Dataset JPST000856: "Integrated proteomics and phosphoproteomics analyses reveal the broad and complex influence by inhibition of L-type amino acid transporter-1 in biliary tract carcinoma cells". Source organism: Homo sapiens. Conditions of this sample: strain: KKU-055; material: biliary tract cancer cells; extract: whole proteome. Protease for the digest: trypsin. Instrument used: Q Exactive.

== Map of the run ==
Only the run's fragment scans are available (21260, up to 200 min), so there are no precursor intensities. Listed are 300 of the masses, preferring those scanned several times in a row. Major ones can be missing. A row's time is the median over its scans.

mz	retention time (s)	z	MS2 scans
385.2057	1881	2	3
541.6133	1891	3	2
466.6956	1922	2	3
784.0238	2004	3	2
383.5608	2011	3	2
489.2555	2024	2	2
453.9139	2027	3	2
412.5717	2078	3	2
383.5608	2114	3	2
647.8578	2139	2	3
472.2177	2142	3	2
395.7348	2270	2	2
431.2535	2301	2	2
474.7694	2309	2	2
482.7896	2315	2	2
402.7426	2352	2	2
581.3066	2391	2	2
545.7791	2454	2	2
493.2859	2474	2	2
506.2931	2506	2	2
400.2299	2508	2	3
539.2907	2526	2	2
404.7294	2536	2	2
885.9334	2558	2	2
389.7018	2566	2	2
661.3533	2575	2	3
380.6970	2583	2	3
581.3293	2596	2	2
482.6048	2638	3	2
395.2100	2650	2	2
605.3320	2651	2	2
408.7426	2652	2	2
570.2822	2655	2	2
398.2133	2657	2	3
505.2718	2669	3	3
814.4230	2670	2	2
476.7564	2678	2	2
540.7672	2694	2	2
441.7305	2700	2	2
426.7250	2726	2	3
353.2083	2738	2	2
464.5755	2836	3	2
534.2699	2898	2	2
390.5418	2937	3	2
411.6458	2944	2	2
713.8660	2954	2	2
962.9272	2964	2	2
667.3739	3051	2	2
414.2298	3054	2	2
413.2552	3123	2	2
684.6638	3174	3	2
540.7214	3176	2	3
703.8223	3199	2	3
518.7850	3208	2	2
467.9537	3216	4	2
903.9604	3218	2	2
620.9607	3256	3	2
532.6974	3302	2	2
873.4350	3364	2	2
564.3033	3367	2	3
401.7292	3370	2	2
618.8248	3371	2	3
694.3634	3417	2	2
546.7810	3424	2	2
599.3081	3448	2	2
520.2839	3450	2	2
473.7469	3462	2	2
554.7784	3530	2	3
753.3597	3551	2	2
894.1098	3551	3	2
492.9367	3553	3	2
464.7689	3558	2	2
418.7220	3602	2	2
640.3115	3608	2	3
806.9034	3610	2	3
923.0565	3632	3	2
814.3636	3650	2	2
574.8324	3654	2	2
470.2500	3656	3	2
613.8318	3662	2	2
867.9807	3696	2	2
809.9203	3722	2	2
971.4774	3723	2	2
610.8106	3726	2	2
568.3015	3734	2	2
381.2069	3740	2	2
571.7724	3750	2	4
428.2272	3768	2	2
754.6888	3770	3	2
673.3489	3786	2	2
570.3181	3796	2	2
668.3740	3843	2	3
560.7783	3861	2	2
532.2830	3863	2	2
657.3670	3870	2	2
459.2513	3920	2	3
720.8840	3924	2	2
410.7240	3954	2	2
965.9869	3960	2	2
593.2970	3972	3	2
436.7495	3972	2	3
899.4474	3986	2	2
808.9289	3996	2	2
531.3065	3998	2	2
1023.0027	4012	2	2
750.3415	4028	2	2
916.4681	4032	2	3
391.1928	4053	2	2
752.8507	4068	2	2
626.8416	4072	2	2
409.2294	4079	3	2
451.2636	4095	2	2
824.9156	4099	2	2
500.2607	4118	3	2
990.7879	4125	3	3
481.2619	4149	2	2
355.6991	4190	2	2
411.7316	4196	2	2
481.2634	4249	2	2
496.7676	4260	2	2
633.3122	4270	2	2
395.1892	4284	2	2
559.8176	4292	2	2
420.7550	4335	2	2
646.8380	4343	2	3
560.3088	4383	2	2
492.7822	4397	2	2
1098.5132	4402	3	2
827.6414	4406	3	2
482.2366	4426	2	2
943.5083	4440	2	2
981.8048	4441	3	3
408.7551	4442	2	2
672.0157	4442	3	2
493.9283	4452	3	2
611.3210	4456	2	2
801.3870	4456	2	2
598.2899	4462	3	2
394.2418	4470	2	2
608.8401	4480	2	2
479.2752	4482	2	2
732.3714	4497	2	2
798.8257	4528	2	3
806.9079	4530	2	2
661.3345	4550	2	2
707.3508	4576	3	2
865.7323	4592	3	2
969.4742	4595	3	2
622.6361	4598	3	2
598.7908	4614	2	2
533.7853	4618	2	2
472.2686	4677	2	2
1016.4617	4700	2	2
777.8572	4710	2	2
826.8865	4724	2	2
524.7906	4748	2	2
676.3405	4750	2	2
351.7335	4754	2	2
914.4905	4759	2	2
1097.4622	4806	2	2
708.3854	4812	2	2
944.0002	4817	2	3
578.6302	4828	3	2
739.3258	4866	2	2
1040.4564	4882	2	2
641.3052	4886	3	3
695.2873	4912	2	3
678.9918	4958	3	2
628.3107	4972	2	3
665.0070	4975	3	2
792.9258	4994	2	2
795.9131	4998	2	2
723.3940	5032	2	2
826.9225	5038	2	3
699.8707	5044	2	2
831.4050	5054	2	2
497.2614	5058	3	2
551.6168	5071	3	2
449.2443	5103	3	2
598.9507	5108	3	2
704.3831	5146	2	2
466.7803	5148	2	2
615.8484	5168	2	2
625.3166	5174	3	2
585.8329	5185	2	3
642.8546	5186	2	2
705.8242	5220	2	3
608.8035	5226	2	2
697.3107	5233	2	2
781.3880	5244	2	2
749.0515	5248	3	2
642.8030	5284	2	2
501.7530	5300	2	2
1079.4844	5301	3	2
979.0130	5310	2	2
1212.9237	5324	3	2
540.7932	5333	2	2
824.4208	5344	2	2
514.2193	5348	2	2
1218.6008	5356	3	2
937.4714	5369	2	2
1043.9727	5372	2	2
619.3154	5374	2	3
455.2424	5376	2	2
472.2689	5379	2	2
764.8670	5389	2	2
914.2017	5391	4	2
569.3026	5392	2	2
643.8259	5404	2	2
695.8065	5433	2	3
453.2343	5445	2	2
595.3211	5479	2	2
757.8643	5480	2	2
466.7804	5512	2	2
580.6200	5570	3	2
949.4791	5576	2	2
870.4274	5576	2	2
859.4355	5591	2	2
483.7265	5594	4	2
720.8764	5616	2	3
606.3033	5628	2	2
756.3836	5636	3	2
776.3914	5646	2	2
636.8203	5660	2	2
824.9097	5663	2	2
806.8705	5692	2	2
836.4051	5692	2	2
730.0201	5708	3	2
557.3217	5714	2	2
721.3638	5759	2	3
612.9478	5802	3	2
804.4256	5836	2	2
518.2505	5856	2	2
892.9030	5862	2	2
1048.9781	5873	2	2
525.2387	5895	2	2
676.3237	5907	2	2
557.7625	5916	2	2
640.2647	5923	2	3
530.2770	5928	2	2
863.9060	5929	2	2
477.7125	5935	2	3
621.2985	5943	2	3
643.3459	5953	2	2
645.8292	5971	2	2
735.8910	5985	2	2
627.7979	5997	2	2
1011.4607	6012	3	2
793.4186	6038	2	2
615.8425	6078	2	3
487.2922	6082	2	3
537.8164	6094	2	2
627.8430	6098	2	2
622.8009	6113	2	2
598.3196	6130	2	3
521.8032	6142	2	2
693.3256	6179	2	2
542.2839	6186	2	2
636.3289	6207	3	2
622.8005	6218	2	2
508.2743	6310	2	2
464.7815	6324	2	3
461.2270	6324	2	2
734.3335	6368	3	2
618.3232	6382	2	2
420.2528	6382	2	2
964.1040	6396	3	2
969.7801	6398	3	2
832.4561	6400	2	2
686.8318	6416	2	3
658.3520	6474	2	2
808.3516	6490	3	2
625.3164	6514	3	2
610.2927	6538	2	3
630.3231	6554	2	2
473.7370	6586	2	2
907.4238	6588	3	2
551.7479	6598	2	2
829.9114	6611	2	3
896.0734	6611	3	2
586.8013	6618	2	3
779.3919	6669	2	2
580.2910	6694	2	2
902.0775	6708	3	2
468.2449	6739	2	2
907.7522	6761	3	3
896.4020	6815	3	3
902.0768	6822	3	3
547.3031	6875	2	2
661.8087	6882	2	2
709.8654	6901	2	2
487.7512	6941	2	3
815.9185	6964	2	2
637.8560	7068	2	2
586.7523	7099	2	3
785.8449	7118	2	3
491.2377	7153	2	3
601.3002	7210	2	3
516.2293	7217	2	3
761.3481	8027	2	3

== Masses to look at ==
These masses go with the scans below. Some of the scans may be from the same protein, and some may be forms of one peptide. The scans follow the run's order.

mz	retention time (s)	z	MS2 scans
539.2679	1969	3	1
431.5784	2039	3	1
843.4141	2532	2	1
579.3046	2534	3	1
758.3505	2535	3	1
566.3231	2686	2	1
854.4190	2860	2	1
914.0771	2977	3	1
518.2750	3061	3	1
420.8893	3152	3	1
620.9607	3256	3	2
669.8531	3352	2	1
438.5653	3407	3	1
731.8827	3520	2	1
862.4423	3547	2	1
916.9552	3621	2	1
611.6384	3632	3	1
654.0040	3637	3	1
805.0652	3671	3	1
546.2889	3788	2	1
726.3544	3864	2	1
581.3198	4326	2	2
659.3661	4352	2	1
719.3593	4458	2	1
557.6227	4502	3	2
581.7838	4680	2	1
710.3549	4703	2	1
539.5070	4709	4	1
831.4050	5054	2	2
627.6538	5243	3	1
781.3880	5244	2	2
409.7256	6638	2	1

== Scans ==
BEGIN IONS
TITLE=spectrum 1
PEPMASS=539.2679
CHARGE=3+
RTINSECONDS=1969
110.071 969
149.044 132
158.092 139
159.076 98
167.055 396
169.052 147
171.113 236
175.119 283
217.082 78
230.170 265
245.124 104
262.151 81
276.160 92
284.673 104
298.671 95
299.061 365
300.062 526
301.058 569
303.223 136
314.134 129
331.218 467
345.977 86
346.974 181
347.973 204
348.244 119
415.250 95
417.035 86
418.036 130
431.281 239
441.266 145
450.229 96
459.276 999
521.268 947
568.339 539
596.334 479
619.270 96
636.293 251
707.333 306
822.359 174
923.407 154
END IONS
Assignments: 110.071 imm(H) | 158.092 y1-NH3 | 175.119 y1 | 217.082 int TD | 230.170 whole tag | 245.124 y2-NH3 | 262.151 y2 | 298.671 b3^2 | 303.223 a1 | 314.134 int PTD | 331.218 b1 | 431.281 a2 | 441.266 b2-H2O | 450.229 y4 | 459.276 b2 | 521.268 y5 | 568.339 a3 | 596.334 b3 | 619.270 y6-NH3 | 636.293 y6 | 707.333 y7 | 822.359 y8 | 923.407 y9
Leading candidate: [+229.1629]-TQHPTDAN[+0.9840]ATSSR
Probability correct: 0.99
Competing matches: none

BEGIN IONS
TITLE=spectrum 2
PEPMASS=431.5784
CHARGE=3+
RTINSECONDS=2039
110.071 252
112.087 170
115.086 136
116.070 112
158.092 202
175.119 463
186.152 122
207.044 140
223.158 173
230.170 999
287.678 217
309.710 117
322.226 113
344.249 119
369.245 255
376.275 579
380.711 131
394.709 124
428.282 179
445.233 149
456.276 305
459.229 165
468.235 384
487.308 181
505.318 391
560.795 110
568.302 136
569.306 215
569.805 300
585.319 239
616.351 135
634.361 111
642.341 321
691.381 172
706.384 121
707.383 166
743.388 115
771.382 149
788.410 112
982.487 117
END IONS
Assignments: 112.087 imm(R-NH3) | 230.170 whole tag | 376.275 y1 | 394.709 b5^2 | 456.276 b2-NH3 | 459.229 b6^2 | 487.308 y2-H2O | 505.318 y2 | 585.319 b3-NH3 | 616.351 y3-H2O | 634.361 y3 | 642.341 b4-NH3 | 691.381 y4 | 771.382 b5-NH3 | 788.410 b5
Leading candidate: [+229.1629]-RSEGEEK[+229.1629]
Probability correct: 0.99
Competing matches: none

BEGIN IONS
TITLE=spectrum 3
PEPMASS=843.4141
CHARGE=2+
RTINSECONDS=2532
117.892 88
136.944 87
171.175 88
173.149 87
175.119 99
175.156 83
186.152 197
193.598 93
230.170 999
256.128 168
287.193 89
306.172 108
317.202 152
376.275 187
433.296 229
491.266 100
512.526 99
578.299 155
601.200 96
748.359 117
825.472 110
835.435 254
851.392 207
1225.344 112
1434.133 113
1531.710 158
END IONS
Assignments: 230.170 whole tag | 317.202 b1 | 376.275 y1 | 433.296 y2 | 491.266 b3 | 578.299 b4 | 835.435 y6 | 851.392 b7
Leading candidate: [+229.1629]-SSSSASDGESEGK[+229.1629]
Probability correct: 0.95
Competing matches: none

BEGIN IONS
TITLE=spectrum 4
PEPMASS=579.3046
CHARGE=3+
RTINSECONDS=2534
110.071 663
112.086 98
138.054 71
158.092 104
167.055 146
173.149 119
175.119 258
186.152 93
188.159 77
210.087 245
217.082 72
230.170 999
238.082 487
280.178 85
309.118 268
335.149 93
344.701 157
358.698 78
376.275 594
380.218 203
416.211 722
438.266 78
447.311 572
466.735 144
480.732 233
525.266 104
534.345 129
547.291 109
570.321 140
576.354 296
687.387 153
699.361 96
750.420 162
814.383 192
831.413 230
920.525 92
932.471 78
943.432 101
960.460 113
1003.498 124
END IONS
Assignments: 112.086 imm(R-NH3) | 217.082 int SE | 230.170 whole tag | 358.698 b4^2 | 376.275 y1 | 416.211 b5^2 | 447.311 y2 | 480.732 b6^2 | 570.321 b3-NH3 | 576.354 y3 | 687.387 y4-NH3 | 699.361 b4-NH3 | 814.383 b5-NH3 | 831.413 b5 | 943.432 b6-NH3 | 960.460 b6
Leading candidate: [+229.1629]-RNSEDEAQEAK[+229.1629] as its M+1 isotope
Probability correct: 0.99
Competing matches: none

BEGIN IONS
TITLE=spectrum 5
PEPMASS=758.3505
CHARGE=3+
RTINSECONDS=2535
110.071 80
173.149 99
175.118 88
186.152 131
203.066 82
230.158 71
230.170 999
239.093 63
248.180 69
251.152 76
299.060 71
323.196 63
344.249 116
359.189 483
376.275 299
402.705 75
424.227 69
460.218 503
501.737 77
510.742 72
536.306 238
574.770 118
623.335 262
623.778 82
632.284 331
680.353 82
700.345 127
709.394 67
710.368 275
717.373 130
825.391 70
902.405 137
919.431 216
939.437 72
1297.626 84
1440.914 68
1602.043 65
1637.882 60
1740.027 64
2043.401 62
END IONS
Assignments: 203.066 int DS | 230.170 whole tag | 251.152 b2^2 | 359.189 b4^2 | 376.275 y1 | 402.705 b5^2 | 460.218 b6^2 | 501.737 b7-H2O^2 | 510.742 b7^2 | 536.306 y2 | 574.770 b8^2 | 623.335 y3 | 632.284 b9^2 | 700.345 b4-NH3 | 710.368 y4 | 717.373 b4 | 825.391 y5 | 902.405 b6-NH3 | 919.431 b6 | 939.437 y6
Leading candidate: [+229.1629]-RDTDSDTQDANDSSC[+57.0215]K[+229.1629]
Probability correct: 0.99
Competing matches: none

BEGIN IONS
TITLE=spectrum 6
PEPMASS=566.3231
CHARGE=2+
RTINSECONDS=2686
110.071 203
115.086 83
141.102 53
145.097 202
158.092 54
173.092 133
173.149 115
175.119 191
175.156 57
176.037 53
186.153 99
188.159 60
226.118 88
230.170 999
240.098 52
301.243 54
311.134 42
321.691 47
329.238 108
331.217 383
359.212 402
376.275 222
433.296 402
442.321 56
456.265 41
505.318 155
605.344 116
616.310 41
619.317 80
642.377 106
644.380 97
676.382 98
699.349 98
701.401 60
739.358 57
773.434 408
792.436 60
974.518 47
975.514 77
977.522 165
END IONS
Assignments: 226.118 int PAG | 230.170 whole tag | 331.217 a1 | 359.212 b1 | 376.275 y1 | 433.296 y2 | 456.265 b2 | 605.344 y4 | 676.382 y5 | 699.349 b5 | 773.434 y6
Leading candidate: [+229.1629]-EPAGDGK[+229.1629]
Probability correct: 0.99
Competing matches: none

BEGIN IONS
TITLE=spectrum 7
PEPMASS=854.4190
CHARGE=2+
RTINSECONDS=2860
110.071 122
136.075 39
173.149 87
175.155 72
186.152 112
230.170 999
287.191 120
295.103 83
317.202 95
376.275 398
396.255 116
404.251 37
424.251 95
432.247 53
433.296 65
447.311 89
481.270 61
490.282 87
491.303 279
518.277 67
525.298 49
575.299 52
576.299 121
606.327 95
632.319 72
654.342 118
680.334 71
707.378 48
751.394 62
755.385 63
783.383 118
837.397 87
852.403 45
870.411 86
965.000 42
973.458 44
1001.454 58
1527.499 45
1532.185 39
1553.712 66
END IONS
Assignments: 110.071 imm(H) | 230.170 whole tag | 287.191 b1 | 376.275 y1 | 396.255 a2 | 424.251 b2 | 491.303 y2 | 525.298 b3 | 606.327 y3 | 654.342 b4 | 707.378 y4 | 755.385 a5 | 783.383 b5 | 852.403 b6-H2O | 870.411 b6 | 973.458 a7 | 1001.454 b7
Leading candidate: [+229.1629]-GHTEESMTDDK[+229.1629]
Probability correct: 0.99
Competing matches: none

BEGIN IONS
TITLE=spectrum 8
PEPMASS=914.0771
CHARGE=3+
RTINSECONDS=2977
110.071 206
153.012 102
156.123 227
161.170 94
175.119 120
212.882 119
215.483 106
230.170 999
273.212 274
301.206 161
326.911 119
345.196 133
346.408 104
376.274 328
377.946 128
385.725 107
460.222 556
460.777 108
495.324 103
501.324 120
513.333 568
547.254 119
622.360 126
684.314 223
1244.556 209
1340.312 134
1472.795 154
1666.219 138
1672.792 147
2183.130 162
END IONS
Assignments: 110.071 imm(H) | 230.170 whole tag | 345.196 b1 | 376.274 y1 | 460.222 b2 | 495.324 y2-H2O | 513.333 y2 | 547.254 b3 | 622.360 y6^2 | 684.314 b4 | 1672.792 y10-NH3
Leading candidate: [+229.1629]-DDSHS[+79.9663]AEDSEDEK[+229.1629]EDHK[+229.1629]
Probability correct: 0.55
Competing matches: [+229.1629]-DDSHSAEDS[+79.9663]EDEK[+229.1629]EDHK[+229.1629] (0.30)

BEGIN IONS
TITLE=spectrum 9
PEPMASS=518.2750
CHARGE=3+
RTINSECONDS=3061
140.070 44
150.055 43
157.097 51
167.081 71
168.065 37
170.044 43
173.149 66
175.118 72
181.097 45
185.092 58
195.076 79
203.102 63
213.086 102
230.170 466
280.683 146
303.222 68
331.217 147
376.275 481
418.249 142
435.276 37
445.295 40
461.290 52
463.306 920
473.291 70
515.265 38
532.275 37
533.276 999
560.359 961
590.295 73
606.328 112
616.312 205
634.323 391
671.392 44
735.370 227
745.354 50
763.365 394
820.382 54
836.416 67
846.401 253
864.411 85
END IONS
Assignments: 157.097 int PS-CO | 167.081 int PS-H2O | 185.092 int PS | 230.170 whole tag | 280.683 y3^2 | 303.222 a1 | 331.217 b1 | 376.275 y1 | 418.249 b2 | 445.295 y2-H2O | 463.306 y2 | 515.265 b3-H2O | 533.276 b3 | 560.359 y3 | 606.328 a4 | 616.312 b4-H2O | 634.323 b4 | 671.392 y4-H2O | 735.370 a5 | 745.354 b5-H2O | 763.365 b5 | 836.416 a6 | 846.401 b6-H2O | 864.411 b6
Leading candidate: [+229.1629]-TSDTETEPSK[+229.1629]
Probability correct: 0.99
Competing matches: none

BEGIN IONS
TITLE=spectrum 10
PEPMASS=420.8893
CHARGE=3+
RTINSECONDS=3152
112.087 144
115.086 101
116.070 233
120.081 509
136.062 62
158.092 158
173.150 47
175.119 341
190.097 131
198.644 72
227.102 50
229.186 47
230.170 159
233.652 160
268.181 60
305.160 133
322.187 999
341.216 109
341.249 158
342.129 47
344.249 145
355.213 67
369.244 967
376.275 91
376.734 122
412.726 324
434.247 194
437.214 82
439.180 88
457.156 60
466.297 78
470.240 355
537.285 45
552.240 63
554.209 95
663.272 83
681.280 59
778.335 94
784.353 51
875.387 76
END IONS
Assignments: 112.087 imm(R-NH3) | 120.081 imm(F) | 158.092 y1-NH3 | 175.119 y1 | 227.102 int PE | 230.170 whole tag | 233.652 b2-NH3^2 | 305.160 y2-NH3 | 322.187 y2 | 342.129 int PED | 355.213 b4^2 | 412.726 b5^2 | 437.214 y3 | 439.180 int PPED | 457.156 int PEDD | 466.297 b2-NH3 | 470.240 b6^2 | 552.240 y4 | 554.209 int PPEDD | 663.272 y5-H2O | 681.280 y5 | 778.335 y6 | 875.387 y7
Leading candidate: [+229.1629]-RPPEDDFR
Probability correct: 0.99
Competing matches: none

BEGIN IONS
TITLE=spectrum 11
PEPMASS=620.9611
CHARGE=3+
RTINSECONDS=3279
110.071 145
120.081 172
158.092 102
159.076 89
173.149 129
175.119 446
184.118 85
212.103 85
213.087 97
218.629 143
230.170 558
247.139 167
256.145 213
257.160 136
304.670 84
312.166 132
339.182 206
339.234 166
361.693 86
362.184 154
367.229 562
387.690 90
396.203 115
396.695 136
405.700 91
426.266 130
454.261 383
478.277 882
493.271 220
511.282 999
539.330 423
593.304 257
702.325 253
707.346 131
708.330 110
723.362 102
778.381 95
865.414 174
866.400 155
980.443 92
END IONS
Assignments: 110.071 imm(H) | 120.081 imm(F) | 158.092 y1-NH3 | 159.076 int SA | 175.119 y1 | 184.118 b1^2 | 213.087 int PN[+0.9840] | 218.629 b2-H2O^2 | 230.170 whole tag | 247.139 b3-H2O^2 | 256.145 b3^2 | 257.160 y2-NH3 | 304.670 b4^2 | 339.234 a1 | 362.184 b5^2 | 367.229 b1 | 396.695 b6-H2O^2 | 405.700 b6^2 | 426.266 a2 | 454.261 b2 | 478.277 y4 | 493.271 b3-H2O | 511.282 b3 | 593.304 y5 | 707.346 y6 | 723.362 b5 | 778.381 y7 | 865.414 y8 | 980.443 y9
Leading candidate: [+229.1629]-HSGPN[+0.9840]SADSANDGFVR
Probability correct: 0.98
Competing matches: none

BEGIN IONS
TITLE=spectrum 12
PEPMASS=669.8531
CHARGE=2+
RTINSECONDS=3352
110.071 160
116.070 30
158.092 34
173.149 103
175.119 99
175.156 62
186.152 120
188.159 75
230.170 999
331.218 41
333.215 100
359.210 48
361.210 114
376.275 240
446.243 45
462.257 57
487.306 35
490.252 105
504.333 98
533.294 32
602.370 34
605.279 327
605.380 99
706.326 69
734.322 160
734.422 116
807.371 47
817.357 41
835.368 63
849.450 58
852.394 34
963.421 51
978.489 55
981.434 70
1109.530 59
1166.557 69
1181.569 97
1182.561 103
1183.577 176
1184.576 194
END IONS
Assignments: 230.170 whole tag | 333.215 a1 | 361.210 b1 | 376.275 y1 | 462.257 a2 | 487.306 y2-NH3 | 490.252 b2 | 504.333 y2 | 605.279 b3 | 605.380 y3 | 706.326 a4 | 734.322 b4 | 734.422 y4 | 807.371 a5 | 817.357 b5-H2O | 835.368 b5 | 849.450 y5 | 963.421 b6 | 978.489 y6
Leading candidate: [+229.1629]-MEDETQK[+229.1629]
Probability correct: 0.99
Competing matches: none

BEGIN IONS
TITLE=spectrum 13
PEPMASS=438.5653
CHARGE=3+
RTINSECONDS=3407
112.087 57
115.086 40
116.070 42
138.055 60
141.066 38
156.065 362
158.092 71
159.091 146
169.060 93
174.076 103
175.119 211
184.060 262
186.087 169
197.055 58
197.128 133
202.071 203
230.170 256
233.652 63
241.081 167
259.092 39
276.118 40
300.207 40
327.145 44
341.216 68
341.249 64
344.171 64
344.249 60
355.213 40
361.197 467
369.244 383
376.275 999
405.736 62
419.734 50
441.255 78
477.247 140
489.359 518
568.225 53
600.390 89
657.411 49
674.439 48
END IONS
Assignments: 112.087 imm(R-NH3) | 158.092 y1-NH3 | 159.091 imm(W) | 175.119 y1 | 230.170 whole tag | 233.652 b2-NH3^2 | 344.171 y2-NH3 | 355.213 b4^2 | 361.197 y2 | 419.734 b5^2 | 477.247 b6^2 | 568.225 int PPEED
Leading candidate: [+229.1629]-RPPEEDWR
Probability correct: 0.99
Competing matches: none

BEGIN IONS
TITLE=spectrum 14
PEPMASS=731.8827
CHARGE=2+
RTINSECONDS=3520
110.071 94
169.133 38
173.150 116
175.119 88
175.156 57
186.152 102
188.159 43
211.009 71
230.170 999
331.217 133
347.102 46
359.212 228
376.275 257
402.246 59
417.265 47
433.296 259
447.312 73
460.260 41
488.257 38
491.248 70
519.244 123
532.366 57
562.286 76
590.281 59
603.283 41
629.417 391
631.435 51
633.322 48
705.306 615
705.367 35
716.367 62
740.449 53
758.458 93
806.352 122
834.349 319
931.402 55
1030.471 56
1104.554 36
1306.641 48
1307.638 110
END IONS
Assignments: 230.170 whole tag | 331.217 a1 | 347.102 int C[+57.0215]AD | 359.212 b1 | 376.275 y1 | 433.296 y2 | 491.248 a2 | 519.244 b2 | 532.366 y3 | 562.286 a3 | 590.281 b3 | 629.417 y4 | 705.306 b4 | 740.449 y5-H2O | 758.458 y5 | 806.352 a5 | 834.349 b5 | 931.402 b6 | 1030.471 b7 | 1104.554 y8
Leading candidate: [+229.1629]-EC[+57.0215]ADEPVGK[+229.1629]
Probability correct: 0.99
Competing matches: none

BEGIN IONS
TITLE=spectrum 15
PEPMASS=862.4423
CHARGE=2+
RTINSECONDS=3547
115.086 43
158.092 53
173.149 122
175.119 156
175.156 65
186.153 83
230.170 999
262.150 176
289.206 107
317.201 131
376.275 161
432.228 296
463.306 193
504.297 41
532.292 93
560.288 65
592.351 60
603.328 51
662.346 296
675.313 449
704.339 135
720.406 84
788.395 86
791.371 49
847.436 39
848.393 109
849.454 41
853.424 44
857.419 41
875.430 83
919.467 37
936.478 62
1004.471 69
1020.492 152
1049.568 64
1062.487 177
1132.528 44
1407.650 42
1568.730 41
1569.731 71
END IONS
Assignments: 230.170 whole tag | 289.206 a1 | 317.201 b1 | 376.275 y1 | 432.228 b2 | 463.306 y2 | 532.292 a3 | 560.288 b3 | 592.351 y3 | 675.313 b4 | 704.339 y10^2 | 720.406 y4 | 788.395 b5 | 847.436 a6 | 849.454 y5 | 853.424 parent-H2O^2 | 857.419 b6-H2O | 875.430 b6 | 936.478 y6 | 1004.471 b7 | 1049.568 y7 | 1132.528 b8
Leading candidate: [+229.1629]-SDQDLSEQESK[+229.1629]
Probability correct: 0.99
Competing matches: none

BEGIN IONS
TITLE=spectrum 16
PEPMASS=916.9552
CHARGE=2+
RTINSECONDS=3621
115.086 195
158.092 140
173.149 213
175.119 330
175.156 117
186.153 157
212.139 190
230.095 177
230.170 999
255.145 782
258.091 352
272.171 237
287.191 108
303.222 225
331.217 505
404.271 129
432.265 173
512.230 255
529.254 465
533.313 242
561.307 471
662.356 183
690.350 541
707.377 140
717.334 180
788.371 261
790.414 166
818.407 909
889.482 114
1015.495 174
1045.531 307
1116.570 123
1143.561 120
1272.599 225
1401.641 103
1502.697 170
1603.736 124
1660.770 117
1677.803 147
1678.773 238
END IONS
Assignments: 158.092 y1-NH3 | 175.119 y1 | 230.095 int PC[+57.0215]-CO | 230.170 whole tag | 255.145 y2-NH3 | 258.091 int PC[+57.0215] | 272.171 y2 | 303.222 a1 | 331.217 b1 | 404.271 a2 | 432.265 b2 | 512.230 y4-NH3 | 529.254 y4 | 533.313 a3 | 561.307 b3 | 662.356 a4 | 690.350 b4 | 717.334 y6 | 788.371 y7 | 790.414 a5 | 818.407 b5 | 1015.495 y9 | 1045.531 b7 | 1116.570 b8 | 1143.561 y10 | 1272.599 y11 | 1401.641 y12 | 1502.697 y13
Leading candidate: [+229.1629]-TTEEQVQASTPC[+57.0215]PR
Probability correct: 0.99
Competing matches: none

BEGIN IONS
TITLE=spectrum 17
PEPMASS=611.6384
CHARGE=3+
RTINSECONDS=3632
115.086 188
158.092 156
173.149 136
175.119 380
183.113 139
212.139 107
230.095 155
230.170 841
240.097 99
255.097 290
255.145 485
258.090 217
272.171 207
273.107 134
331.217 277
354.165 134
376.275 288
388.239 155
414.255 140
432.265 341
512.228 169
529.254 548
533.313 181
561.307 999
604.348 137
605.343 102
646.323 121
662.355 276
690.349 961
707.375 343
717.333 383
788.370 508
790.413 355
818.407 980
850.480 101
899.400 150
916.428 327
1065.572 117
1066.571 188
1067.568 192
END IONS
The same neutral mass as scan 16, at another charge and at about the same time. The peaks in common include scan 16's b3, b4, b5, y1, y2, y4, y6 and y7.
Assignments: 158.092 y1-NH3 | 175.119 y1 | 230.095 int PC[+57.0215]-CO | 230.170 whole tag | 255.145 y2-NH3 | 258.090 int PC[+57.0215] | 272.171 y2 | 331.217 b1 | 414.255 b2-H2O | 432.265 b2 | 512.228 y4-NH3 | 529.254 y4 | 533.313 a3 | 561.307 b3 | 662.355 a4 | 690.349 b4 | 717.333 y6 | 788.370 y7 | 790.413 a5 | 818.407 b5 | 899.400 y8-NH3 | 916.428 y8
Leading candidate: [+229.1629]-TTEEQVQASTPC[+57.0215]PR
Probability correct: 0.99
Competing matches: none

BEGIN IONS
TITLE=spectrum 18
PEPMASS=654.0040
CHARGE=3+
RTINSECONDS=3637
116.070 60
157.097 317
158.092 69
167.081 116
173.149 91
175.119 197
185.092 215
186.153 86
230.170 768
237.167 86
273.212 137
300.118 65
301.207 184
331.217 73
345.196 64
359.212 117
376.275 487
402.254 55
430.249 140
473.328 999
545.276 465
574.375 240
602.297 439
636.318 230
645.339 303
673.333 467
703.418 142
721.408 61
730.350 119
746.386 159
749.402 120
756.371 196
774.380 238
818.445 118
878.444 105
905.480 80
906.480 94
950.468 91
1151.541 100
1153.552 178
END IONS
Assignments: 157.097 int PS-CO | 167.081 int PS-H2O | 185.092 int PS | 230.170 whole tag | 237.167 y2^2 | 273.212 a1 | 300.118 int PSN[+0.9840] | 301.207 b1 | 376.275 y1 | 402.254 a2 | 430.249 b2 | 473.328 y2 | 545.276 b3 | 574.375 y3 | 602.297 b4 | 645.339 a5 | 673.333 b5 | 703.418 y4 | 746.386 a6 | 756.371 b6-H2O | 774.380 b6 | 818.445 y5 | 905.480 y6
Leading candidate: [+229.1629]-AEDGATPSPSN[+0.9840]ETPK[+229.1629]
Probability correct: 0.99
Competing matches: none

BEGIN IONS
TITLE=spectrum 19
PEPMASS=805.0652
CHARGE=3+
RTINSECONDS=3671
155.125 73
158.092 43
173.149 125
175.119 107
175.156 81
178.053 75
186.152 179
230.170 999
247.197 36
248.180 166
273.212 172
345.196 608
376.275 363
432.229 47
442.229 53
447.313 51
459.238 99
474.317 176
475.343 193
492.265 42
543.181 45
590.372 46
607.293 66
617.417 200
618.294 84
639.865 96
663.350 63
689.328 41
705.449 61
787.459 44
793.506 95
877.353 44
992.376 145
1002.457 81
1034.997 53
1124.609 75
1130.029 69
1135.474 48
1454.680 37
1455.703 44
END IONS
Assignments: 230.170 whole tag | 345.196 b1 | 376.275 y1 | 432.229 b2 | 474.317 y4^2 | 475.343 y2 | 590.372 y3 | 639.865 y7^2 | 689.328 b4 | 1034.997 y14^2
Leading candidate: [+229.1629]-N[+0.9840]SQEDSEDSEDK[+229.1629]DVK[+229.1629]
Probability correct: 0.99
Competing matches: none

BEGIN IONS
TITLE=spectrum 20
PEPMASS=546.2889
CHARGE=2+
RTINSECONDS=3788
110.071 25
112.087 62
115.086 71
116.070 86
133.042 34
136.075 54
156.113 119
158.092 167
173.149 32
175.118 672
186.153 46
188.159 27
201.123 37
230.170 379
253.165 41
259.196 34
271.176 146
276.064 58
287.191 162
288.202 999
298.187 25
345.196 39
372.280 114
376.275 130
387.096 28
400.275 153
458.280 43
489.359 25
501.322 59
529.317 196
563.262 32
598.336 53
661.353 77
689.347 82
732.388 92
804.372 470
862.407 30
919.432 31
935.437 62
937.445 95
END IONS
Assignments: 112.087 imm(R-NH3) | 133.042 imm(C(cam)) | 158.092 y1-NH3 | 175.118 y1 | 230.170 whole tag | 259.196 a1 | 271.176 y2-NH3 | 276.064 int C[+57.0215]D | 287.191 b1 | 288.202 y2 | 372.280 a2 | 400.275 b2 | 501.322 a3 | 529.317 b3 | 563.262 y4 | 661.353 a4 | 689.347 b4 | 804.372 b5
Leading candidate: [+229.1629]-GIEC[+57.0215]DIR
Probability correct: 0.99
Competing matches: none

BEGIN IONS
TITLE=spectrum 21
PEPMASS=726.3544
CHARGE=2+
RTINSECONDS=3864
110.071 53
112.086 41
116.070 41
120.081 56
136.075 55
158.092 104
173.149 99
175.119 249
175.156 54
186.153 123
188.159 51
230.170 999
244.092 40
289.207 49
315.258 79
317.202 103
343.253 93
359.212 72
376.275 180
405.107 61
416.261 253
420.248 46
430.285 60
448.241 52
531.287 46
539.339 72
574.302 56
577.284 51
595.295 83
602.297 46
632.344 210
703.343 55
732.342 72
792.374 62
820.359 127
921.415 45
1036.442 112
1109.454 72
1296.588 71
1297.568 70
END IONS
Assignments: 112.086 imm(R-NH3) | 158.092 y1-NH3 | 175.119 y1 | 230.170 whole tag | 315.258 a1 | 343.253 b1 | 405.107 int DC[+57.0215]E | 416.261 y3 | 430.285 b2 | 531.287 y4 | 632.344 b4 | 792.374 b5 | 820.359 y6 | 921.415 b6 | 1036.442 b7 | 1109.454 y9
Leading candidate: [+229.1629]-LSSDC[+57.0215]EDQIR
Probability correct: 0.99
Competing matches: none

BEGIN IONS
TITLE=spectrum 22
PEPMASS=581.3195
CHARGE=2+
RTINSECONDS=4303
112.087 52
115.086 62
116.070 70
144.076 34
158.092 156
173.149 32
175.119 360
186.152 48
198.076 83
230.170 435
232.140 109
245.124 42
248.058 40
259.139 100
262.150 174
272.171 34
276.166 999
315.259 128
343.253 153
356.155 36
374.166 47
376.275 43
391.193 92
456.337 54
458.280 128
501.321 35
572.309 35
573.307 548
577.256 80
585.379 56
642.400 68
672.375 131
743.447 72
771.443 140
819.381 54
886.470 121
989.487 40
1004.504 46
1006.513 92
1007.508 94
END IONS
Assignments: 112.087 imm(R-NH3) | 158.092 y1-NH3 | 175.119 y1 | 230.170 whole tag | 259.139 y2-NH3 | 276.166 y2 | 315.259 a1 | 343.253 b1 | 374.166 y3-NH3 | 391.193 y3 | 458.280 b2 | 572.309 parent-H2O^2 | 573.307 b3 | 672.375 b4 | 743.447 a5 | 771.443 b5 | 819.381 y7 | 886.470 b6
Leading candidate: [+229.1629]-IDDVVN[+0.9840]TR
Probability correct: 0.98
Competing matches: none

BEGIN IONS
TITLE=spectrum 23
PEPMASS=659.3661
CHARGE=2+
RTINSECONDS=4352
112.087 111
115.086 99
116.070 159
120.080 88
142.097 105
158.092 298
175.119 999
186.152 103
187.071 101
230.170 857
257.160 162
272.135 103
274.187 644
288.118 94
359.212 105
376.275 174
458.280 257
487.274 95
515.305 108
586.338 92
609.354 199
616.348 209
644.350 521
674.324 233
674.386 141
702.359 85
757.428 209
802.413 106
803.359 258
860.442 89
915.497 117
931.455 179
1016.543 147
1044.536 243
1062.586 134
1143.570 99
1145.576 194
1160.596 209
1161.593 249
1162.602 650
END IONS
Assignments: 112.087 imm(R-NH3) | 158.092 y1-NH3 | 175.119 y1 | 230.170 whole tag | 257.160 y2-NH3 | 274.187 y2 | 359.212 b1 | 487.274 b2 | 586.338 b3 | 802.413 b5 | 931.455 b6 | 1016.543 a7 | 1044.536 b7
Leading candidate: [+229.1629]-EQVSEELVR
Probability correct: 0.90
Competing matches: none

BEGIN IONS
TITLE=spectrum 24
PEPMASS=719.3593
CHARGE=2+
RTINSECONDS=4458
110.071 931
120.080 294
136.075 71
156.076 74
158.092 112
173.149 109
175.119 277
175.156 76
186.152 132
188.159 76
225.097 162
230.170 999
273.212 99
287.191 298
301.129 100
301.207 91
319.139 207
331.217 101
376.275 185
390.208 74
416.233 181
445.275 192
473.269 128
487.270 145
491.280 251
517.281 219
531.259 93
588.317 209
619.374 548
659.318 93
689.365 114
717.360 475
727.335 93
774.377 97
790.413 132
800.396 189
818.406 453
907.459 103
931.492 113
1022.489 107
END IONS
Assignments: 120.080 imm(F) | 158.092 y1-NH3 | 175.119 y1 | 230.170 whole tag | 273.212 a1 | 301.207 b1 | 390.208 y3 | 416.233 b2 | 531.259 b3 | 659.318 b4 | 907.459 y7 | 1022.489 y8
Leading candidate: [+229.1629]-AN[+0.9840]DQFLESQR
Probability correct: 0.99
Competing matches: none

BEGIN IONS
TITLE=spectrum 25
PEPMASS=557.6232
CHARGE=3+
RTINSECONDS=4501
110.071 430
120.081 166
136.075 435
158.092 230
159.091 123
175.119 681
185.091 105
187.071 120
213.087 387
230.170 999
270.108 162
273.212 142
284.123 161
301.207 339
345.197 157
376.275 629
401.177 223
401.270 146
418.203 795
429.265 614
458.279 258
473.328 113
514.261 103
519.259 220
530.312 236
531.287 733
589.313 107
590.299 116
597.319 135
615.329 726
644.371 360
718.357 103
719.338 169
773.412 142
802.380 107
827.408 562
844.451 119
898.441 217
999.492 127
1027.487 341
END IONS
Assignments: 158.092 y1-NH3 | 175.119 y1 | 185.091 int PD-CO | 187.071 int EG | 213.087 int PD | 230.170 whole tag | 270.108 int GPD | 273.212 a1 | 284.123 int EGP | 301.207 b1 | 401.177 y4-NH3 | 401.270 a2 | 418.203 y4 | 429.265 b2 | 514.261 y5-NH3 | 530.312 a3 | 531.287 y5 | 597.319 b4-H2O | 615.329 b4 | 644.371 y6 | 773.412 y7 | 827.408 b6 | 844.451 y8 | 898.441 b7 | 999.492 a8 | 1027.487 b8
Leading candidate: [+229.1629]-AQEGPDAEIIGGER
Probability correct: 0.99
Competing matches: none

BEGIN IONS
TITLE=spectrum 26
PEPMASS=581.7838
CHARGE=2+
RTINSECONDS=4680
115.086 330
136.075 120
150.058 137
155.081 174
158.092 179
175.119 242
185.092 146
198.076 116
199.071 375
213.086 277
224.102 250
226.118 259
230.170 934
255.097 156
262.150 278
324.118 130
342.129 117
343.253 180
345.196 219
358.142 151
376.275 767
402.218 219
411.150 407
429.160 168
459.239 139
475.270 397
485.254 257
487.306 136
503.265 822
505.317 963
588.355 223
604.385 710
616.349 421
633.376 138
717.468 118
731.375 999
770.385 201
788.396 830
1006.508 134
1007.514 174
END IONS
Assignments: 150.058 y1 | 230.170 whole tag | 345.196 b1 | 358.142 y3-NH3 | 402.218 b2 | 475.270 a3 | 485.254 b3-H2O | 503.265 b3 | 588.355 a4 | 616.349 b4 | 731.375 b5 | 770.385 b6-H2O | 788.396 b6
Leading candidate: [+229.1629]-DGTLDGPQM
Probability correct: 0.99
Competing matches: none

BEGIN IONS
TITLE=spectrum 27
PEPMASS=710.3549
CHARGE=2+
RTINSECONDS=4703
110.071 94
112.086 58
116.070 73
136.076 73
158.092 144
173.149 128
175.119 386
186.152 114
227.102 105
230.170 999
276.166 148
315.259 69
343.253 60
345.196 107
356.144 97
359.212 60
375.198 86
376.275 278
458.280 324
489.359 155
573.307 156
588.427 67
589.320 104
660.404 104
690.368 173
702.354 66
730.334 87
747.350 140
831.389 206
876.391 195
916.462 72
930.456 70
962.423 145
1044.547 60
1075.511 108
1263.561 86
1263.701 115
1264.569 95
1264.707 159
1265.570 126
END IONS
Assignments: 112.086 imm(R-NH3) | 158.092 y1-NH3 | 175.119 y1 | 230.170 whole tag | 345.196 b1 | 747.350 b4 | 876.391 b5 | 1075.511 y8
Leading candidate: [+229.1629]-DSWEEIQQR
Probability correct: 0.98
Competing matches: none

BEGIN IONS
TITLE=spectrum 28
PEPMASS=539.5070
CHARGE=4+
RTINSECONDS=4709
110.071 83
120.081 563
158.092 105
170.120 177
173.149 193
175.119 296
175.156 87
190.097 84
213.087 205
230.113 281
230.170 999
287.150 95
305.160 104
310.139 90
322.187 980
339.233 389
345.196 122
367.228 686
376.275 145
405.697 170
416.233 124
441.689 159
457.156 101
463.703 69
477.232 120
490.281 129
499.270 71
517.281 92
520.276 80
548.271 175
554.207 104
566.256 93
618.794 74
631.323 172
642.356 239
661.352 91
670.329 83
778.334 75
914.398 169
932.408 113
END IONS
Assignments: 110.071 imm(H) | 120.081 imm(F) | 158.092 y1-NH3 | 175.119 y1 | 213.087 int PD | 230.170 whole tag | 305.160 y2-NH3 | 310.139 int PPD | 322.187 y2 | 339.233 a1 | 367.228 b1 | 457.156 int PDED | 554.207 int PPDED | 566.256 y4 | 778.334 y6 | 914.398 y8-H2O | 932.408 y8
Leading candidate: [+229.1629]-HPPDEDFRGPPDEDFR
Probability correct: 0.90
Competing matches: none

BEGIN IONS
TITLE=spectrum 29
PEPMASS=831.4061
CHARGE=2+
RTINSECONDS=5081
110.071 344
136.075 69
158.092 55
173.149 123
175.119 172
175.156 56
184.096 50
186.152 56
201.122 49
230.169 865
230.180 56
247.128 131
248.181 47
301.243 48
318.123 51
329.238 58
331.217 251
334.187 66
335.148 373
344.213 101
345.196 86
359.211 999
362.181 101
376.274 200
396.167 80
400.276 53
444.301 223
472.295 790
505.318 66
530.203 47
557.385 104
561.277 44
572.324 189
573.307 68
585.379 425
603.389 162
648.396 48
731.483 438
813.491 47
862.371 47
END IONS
Assignments: no assignments
Leading candidate: no confident match

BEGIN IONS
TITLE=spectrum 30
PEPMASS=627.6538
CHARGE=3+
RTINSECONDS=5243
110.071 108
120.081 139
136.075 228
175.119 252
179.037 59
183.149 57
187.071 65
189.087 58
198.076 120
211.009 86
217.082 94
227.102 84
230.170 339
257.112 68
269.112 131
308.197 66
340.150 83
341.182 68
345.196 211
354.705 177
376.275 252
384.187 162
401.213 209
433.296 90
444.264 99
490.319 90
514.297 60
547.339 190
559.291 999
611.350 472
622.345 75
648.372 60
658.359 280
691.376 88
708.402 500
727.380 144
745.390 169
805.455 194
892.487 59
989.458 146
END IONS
Assignments: 175.119 y1 | 189.087 int SE-CO | 217.082 int SE | 227.102 int PE | 230.170 whole tag | 308.197 int PPL | 345.196 b1 | 354.705 y6^2 | 384.187 y3-NH3 | 401.213 y3 | 444.264 b2 | 514.297 y4 | 559.291 b3 | 611.350 y5 | 658.359 b4 | 691.376 y6-NH3 | 708.402 y6 | 727.380 b5-H2O | 745.390 b5 | 805.455 y7 | 892.487 y8 | 989.458 b7
Leading candidate: [+229.1629]-DVDVSEDSPPPLPER
Probability correct: 0.99
Competing matches: none

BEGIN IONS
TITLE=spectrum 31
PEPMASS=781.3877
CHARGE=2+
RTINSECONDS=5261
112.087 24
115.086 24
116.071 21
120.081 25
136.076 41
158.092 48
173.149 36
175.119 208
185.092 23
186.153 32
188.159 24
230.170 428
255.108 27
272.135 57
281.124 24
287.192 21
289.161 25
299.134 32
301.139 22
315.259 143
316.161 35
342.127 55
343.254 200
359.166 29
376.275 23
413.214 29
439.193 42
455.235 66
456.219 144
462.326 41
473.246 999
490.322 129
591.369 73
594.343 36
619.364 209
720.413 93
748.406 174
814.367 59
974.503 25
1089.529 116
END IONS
Assignments: 112.087 imm(R-NH3) | 120.081 imm(F) | 158.092 y1-NH3 | 175.119 y1 | 185.092 int PS | 230.170 whole tag | 272.135 y2-NH3 | 281.124 int PSN-H2O | 289.161 y2 | 299.134 int PSN | 315.259 a1 | 342.127 int PED | 343.254 b1 | 455.235 y4-H2O | 456.219 y4-NH3 | 462.326 a2 | 473.246 y4 | 490.322 b2 | 591.369 a3 | 619.364 b3 | 720.413 a4 | 748.406 b4 | 814.367 y7 | 974.503 b6 | 1089.529 b7
Leading candidate: [+229.1629]-LFEEPEDPSNR
Probability correct: 0.99
Competing matches: none

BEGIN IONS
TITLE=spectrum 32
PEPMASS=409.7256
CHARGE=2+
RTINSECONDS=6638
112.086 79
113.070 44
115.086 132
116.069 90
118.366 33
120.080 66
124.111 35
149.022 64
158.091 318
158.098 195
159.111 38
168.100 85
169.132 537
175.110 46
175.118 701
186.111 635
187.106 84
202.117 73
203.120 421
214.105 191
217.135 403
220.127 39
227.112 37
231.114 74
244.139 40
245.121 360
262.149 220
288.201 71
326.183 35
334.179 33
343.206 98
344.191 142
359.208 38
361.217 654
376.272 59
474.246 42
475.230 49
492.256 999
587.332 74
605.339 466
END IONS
Assignments: no assignments
Leading candidate: none found

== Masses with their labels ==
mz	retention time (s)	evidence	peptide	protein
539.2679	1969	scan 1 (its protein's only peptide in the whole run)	[+229.1629]-TQHPTDAN[+0.9840]ATSSR	KIF18B (rests on one peptide)
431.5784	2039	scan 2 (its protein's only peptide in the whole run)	[+229.1629]-RSEGEEK[+229.1629]	AKTIP (rests on one peptide)
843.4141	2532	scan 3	[+229.1629]-SSSSASDGESEGK[+229.1629]	CTDP1
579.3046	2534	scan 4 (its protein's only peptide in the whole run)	[+229.1629]-RNSEDEAQEAK[+229.1629] as its M+1 isotope	NBAS (rests on one peptide)
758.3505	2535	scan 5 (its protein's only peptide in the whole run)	[+229.1629]-RDTDSDTQDANDSSC[+57.0215]K[+229.1629]	DLGAP4 (rests on one peptide)
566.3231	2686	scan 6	[+229.1629]-EPAGDGK[+229.1629]	MKI67
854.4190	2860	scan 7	[+229.1629]-GHTEESMTDDK[+229.1629]	MKI67
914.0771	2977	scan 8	[+229.1629]-DDSHS[+79.9663]AEDSEDEK[+229.1629]EDHK[+229.1629] (site uncertain)	NUCKS1
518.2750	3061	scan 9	[+229.1629]-TSDTETEPSK[+229.1629]	MKI67
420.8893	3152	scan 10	[+229.1629]-RPPEDDFR	RBM12B
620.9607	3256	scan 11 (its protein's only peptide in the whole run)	[+229.1629]-HSGPN[+0.9840]SADSANDGFVR	HNRNPF (rests on one peptide)
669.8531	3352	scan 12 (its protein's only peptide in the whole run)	[+229.1629]-MEDETQK[+229.1629]	PITPNB (rests on one peptide)
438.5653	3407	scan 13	[+229.1629]-RPPEEDWR	RBM12B
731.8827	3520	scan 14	[+229.1629]-EC[+57.0215]ADEPVGK[+229.1629]	GLG1
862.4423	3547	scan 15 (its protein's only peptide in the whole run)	[+229.1629]-SDQDLSEQESK[+229.1629]	SACS (rests on one peptide)
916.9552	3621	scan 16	[+229.1629]-TTEEQVQASTPC[+57.0215]PR	BOP1
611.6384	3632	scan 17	[+229.1629]-TTEEQVQASTPC[+57.0215]PR	BOP1
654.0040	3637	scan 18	[+229.1629]-AEDGATPSPSN[+0.9840]ETPK[+229.1629]	MARCKS
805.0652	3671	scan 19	[+229.1629]-N[+0.9840]SQEDSEDSEDK[+229.1629]DVK[+229.1629]	NUCKS1
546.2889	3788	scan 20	[+229.1629]-GIEC[+57.0215]DIR	MKI67
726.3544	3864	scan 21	[+229.1629]-LSSDC[+57.0215]EDQIR	GLG1
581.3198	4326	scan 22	[+229.1629]-IDDVVN[+0.9840]TR	CCT4
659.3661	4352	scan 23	[+229.1629]-EQVSEELVR	RABEP1
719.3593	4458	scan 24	[+229.1629]-AN[+0.9840]DQFLESQR	RABEP1
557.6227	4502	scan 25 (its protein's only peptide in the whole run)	[+229.1629]-AQEGPDAEIIGGER	URB1 (rests on one peptide)
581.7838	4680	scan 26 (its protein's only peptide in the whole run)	[+229.1629]-DGTLDGPQM	MRI1 (rests on one peptide)
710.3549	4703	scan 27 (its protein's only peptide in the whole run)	[+229.1629]-DSWEEIQQR	ARFGEF2 (rests on one peptide)
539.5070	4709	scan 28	[+229.1629]-HPPDEDFRGPPDEDFR	RBM12B
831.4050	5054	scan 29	unknown	-
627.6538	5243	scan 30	[+229.1629]-DVDVSEDSPPPLPER	PTPN12
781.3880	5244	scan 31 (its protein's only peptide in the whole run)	[+229.1629]-LFEEPEDPSNR	PPP2R2C (or a close relative) (rests on one peptide)
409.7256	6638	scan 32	unknown	-

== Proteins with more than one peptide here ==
- Scans 6, 7, 9 and 20: 4 peptides of Proliferation marker protein Ki-67 (MKI67, P46013). These scans cover residues 32-38, 858-867, 1057-1063 and 1965-1975 of its 3256 residues.
- Scans 8 and 19: 2 peptides of Nuclear ubiquitous casein and cyclin-dependent kinase substrate 1 (NUCKS1, Q9H1E3). These scans cover residues 53-67 and 71-87 of its 243 residues.
- Scans 10, 13 and 28: 3 peptides of RNA-binding protein 12B (RBM12B, Q8IXT5). These scans cover residues 605-612, 669-676 and 805-820 of its 1001 residues.
- Scans 14 and 21: 2 peptides of Golgi apparatus protein 1 (GLG1, Q92896). These scans cover residues 189-197 and 980-989 of its 1179 residues.
- Scans 23 and 24: 2 peptides of Rab GTPase-binding effector protein 1 (RABEP1, Q15276). These scans cover residues 283-292 and 636-644 of its 862 residues.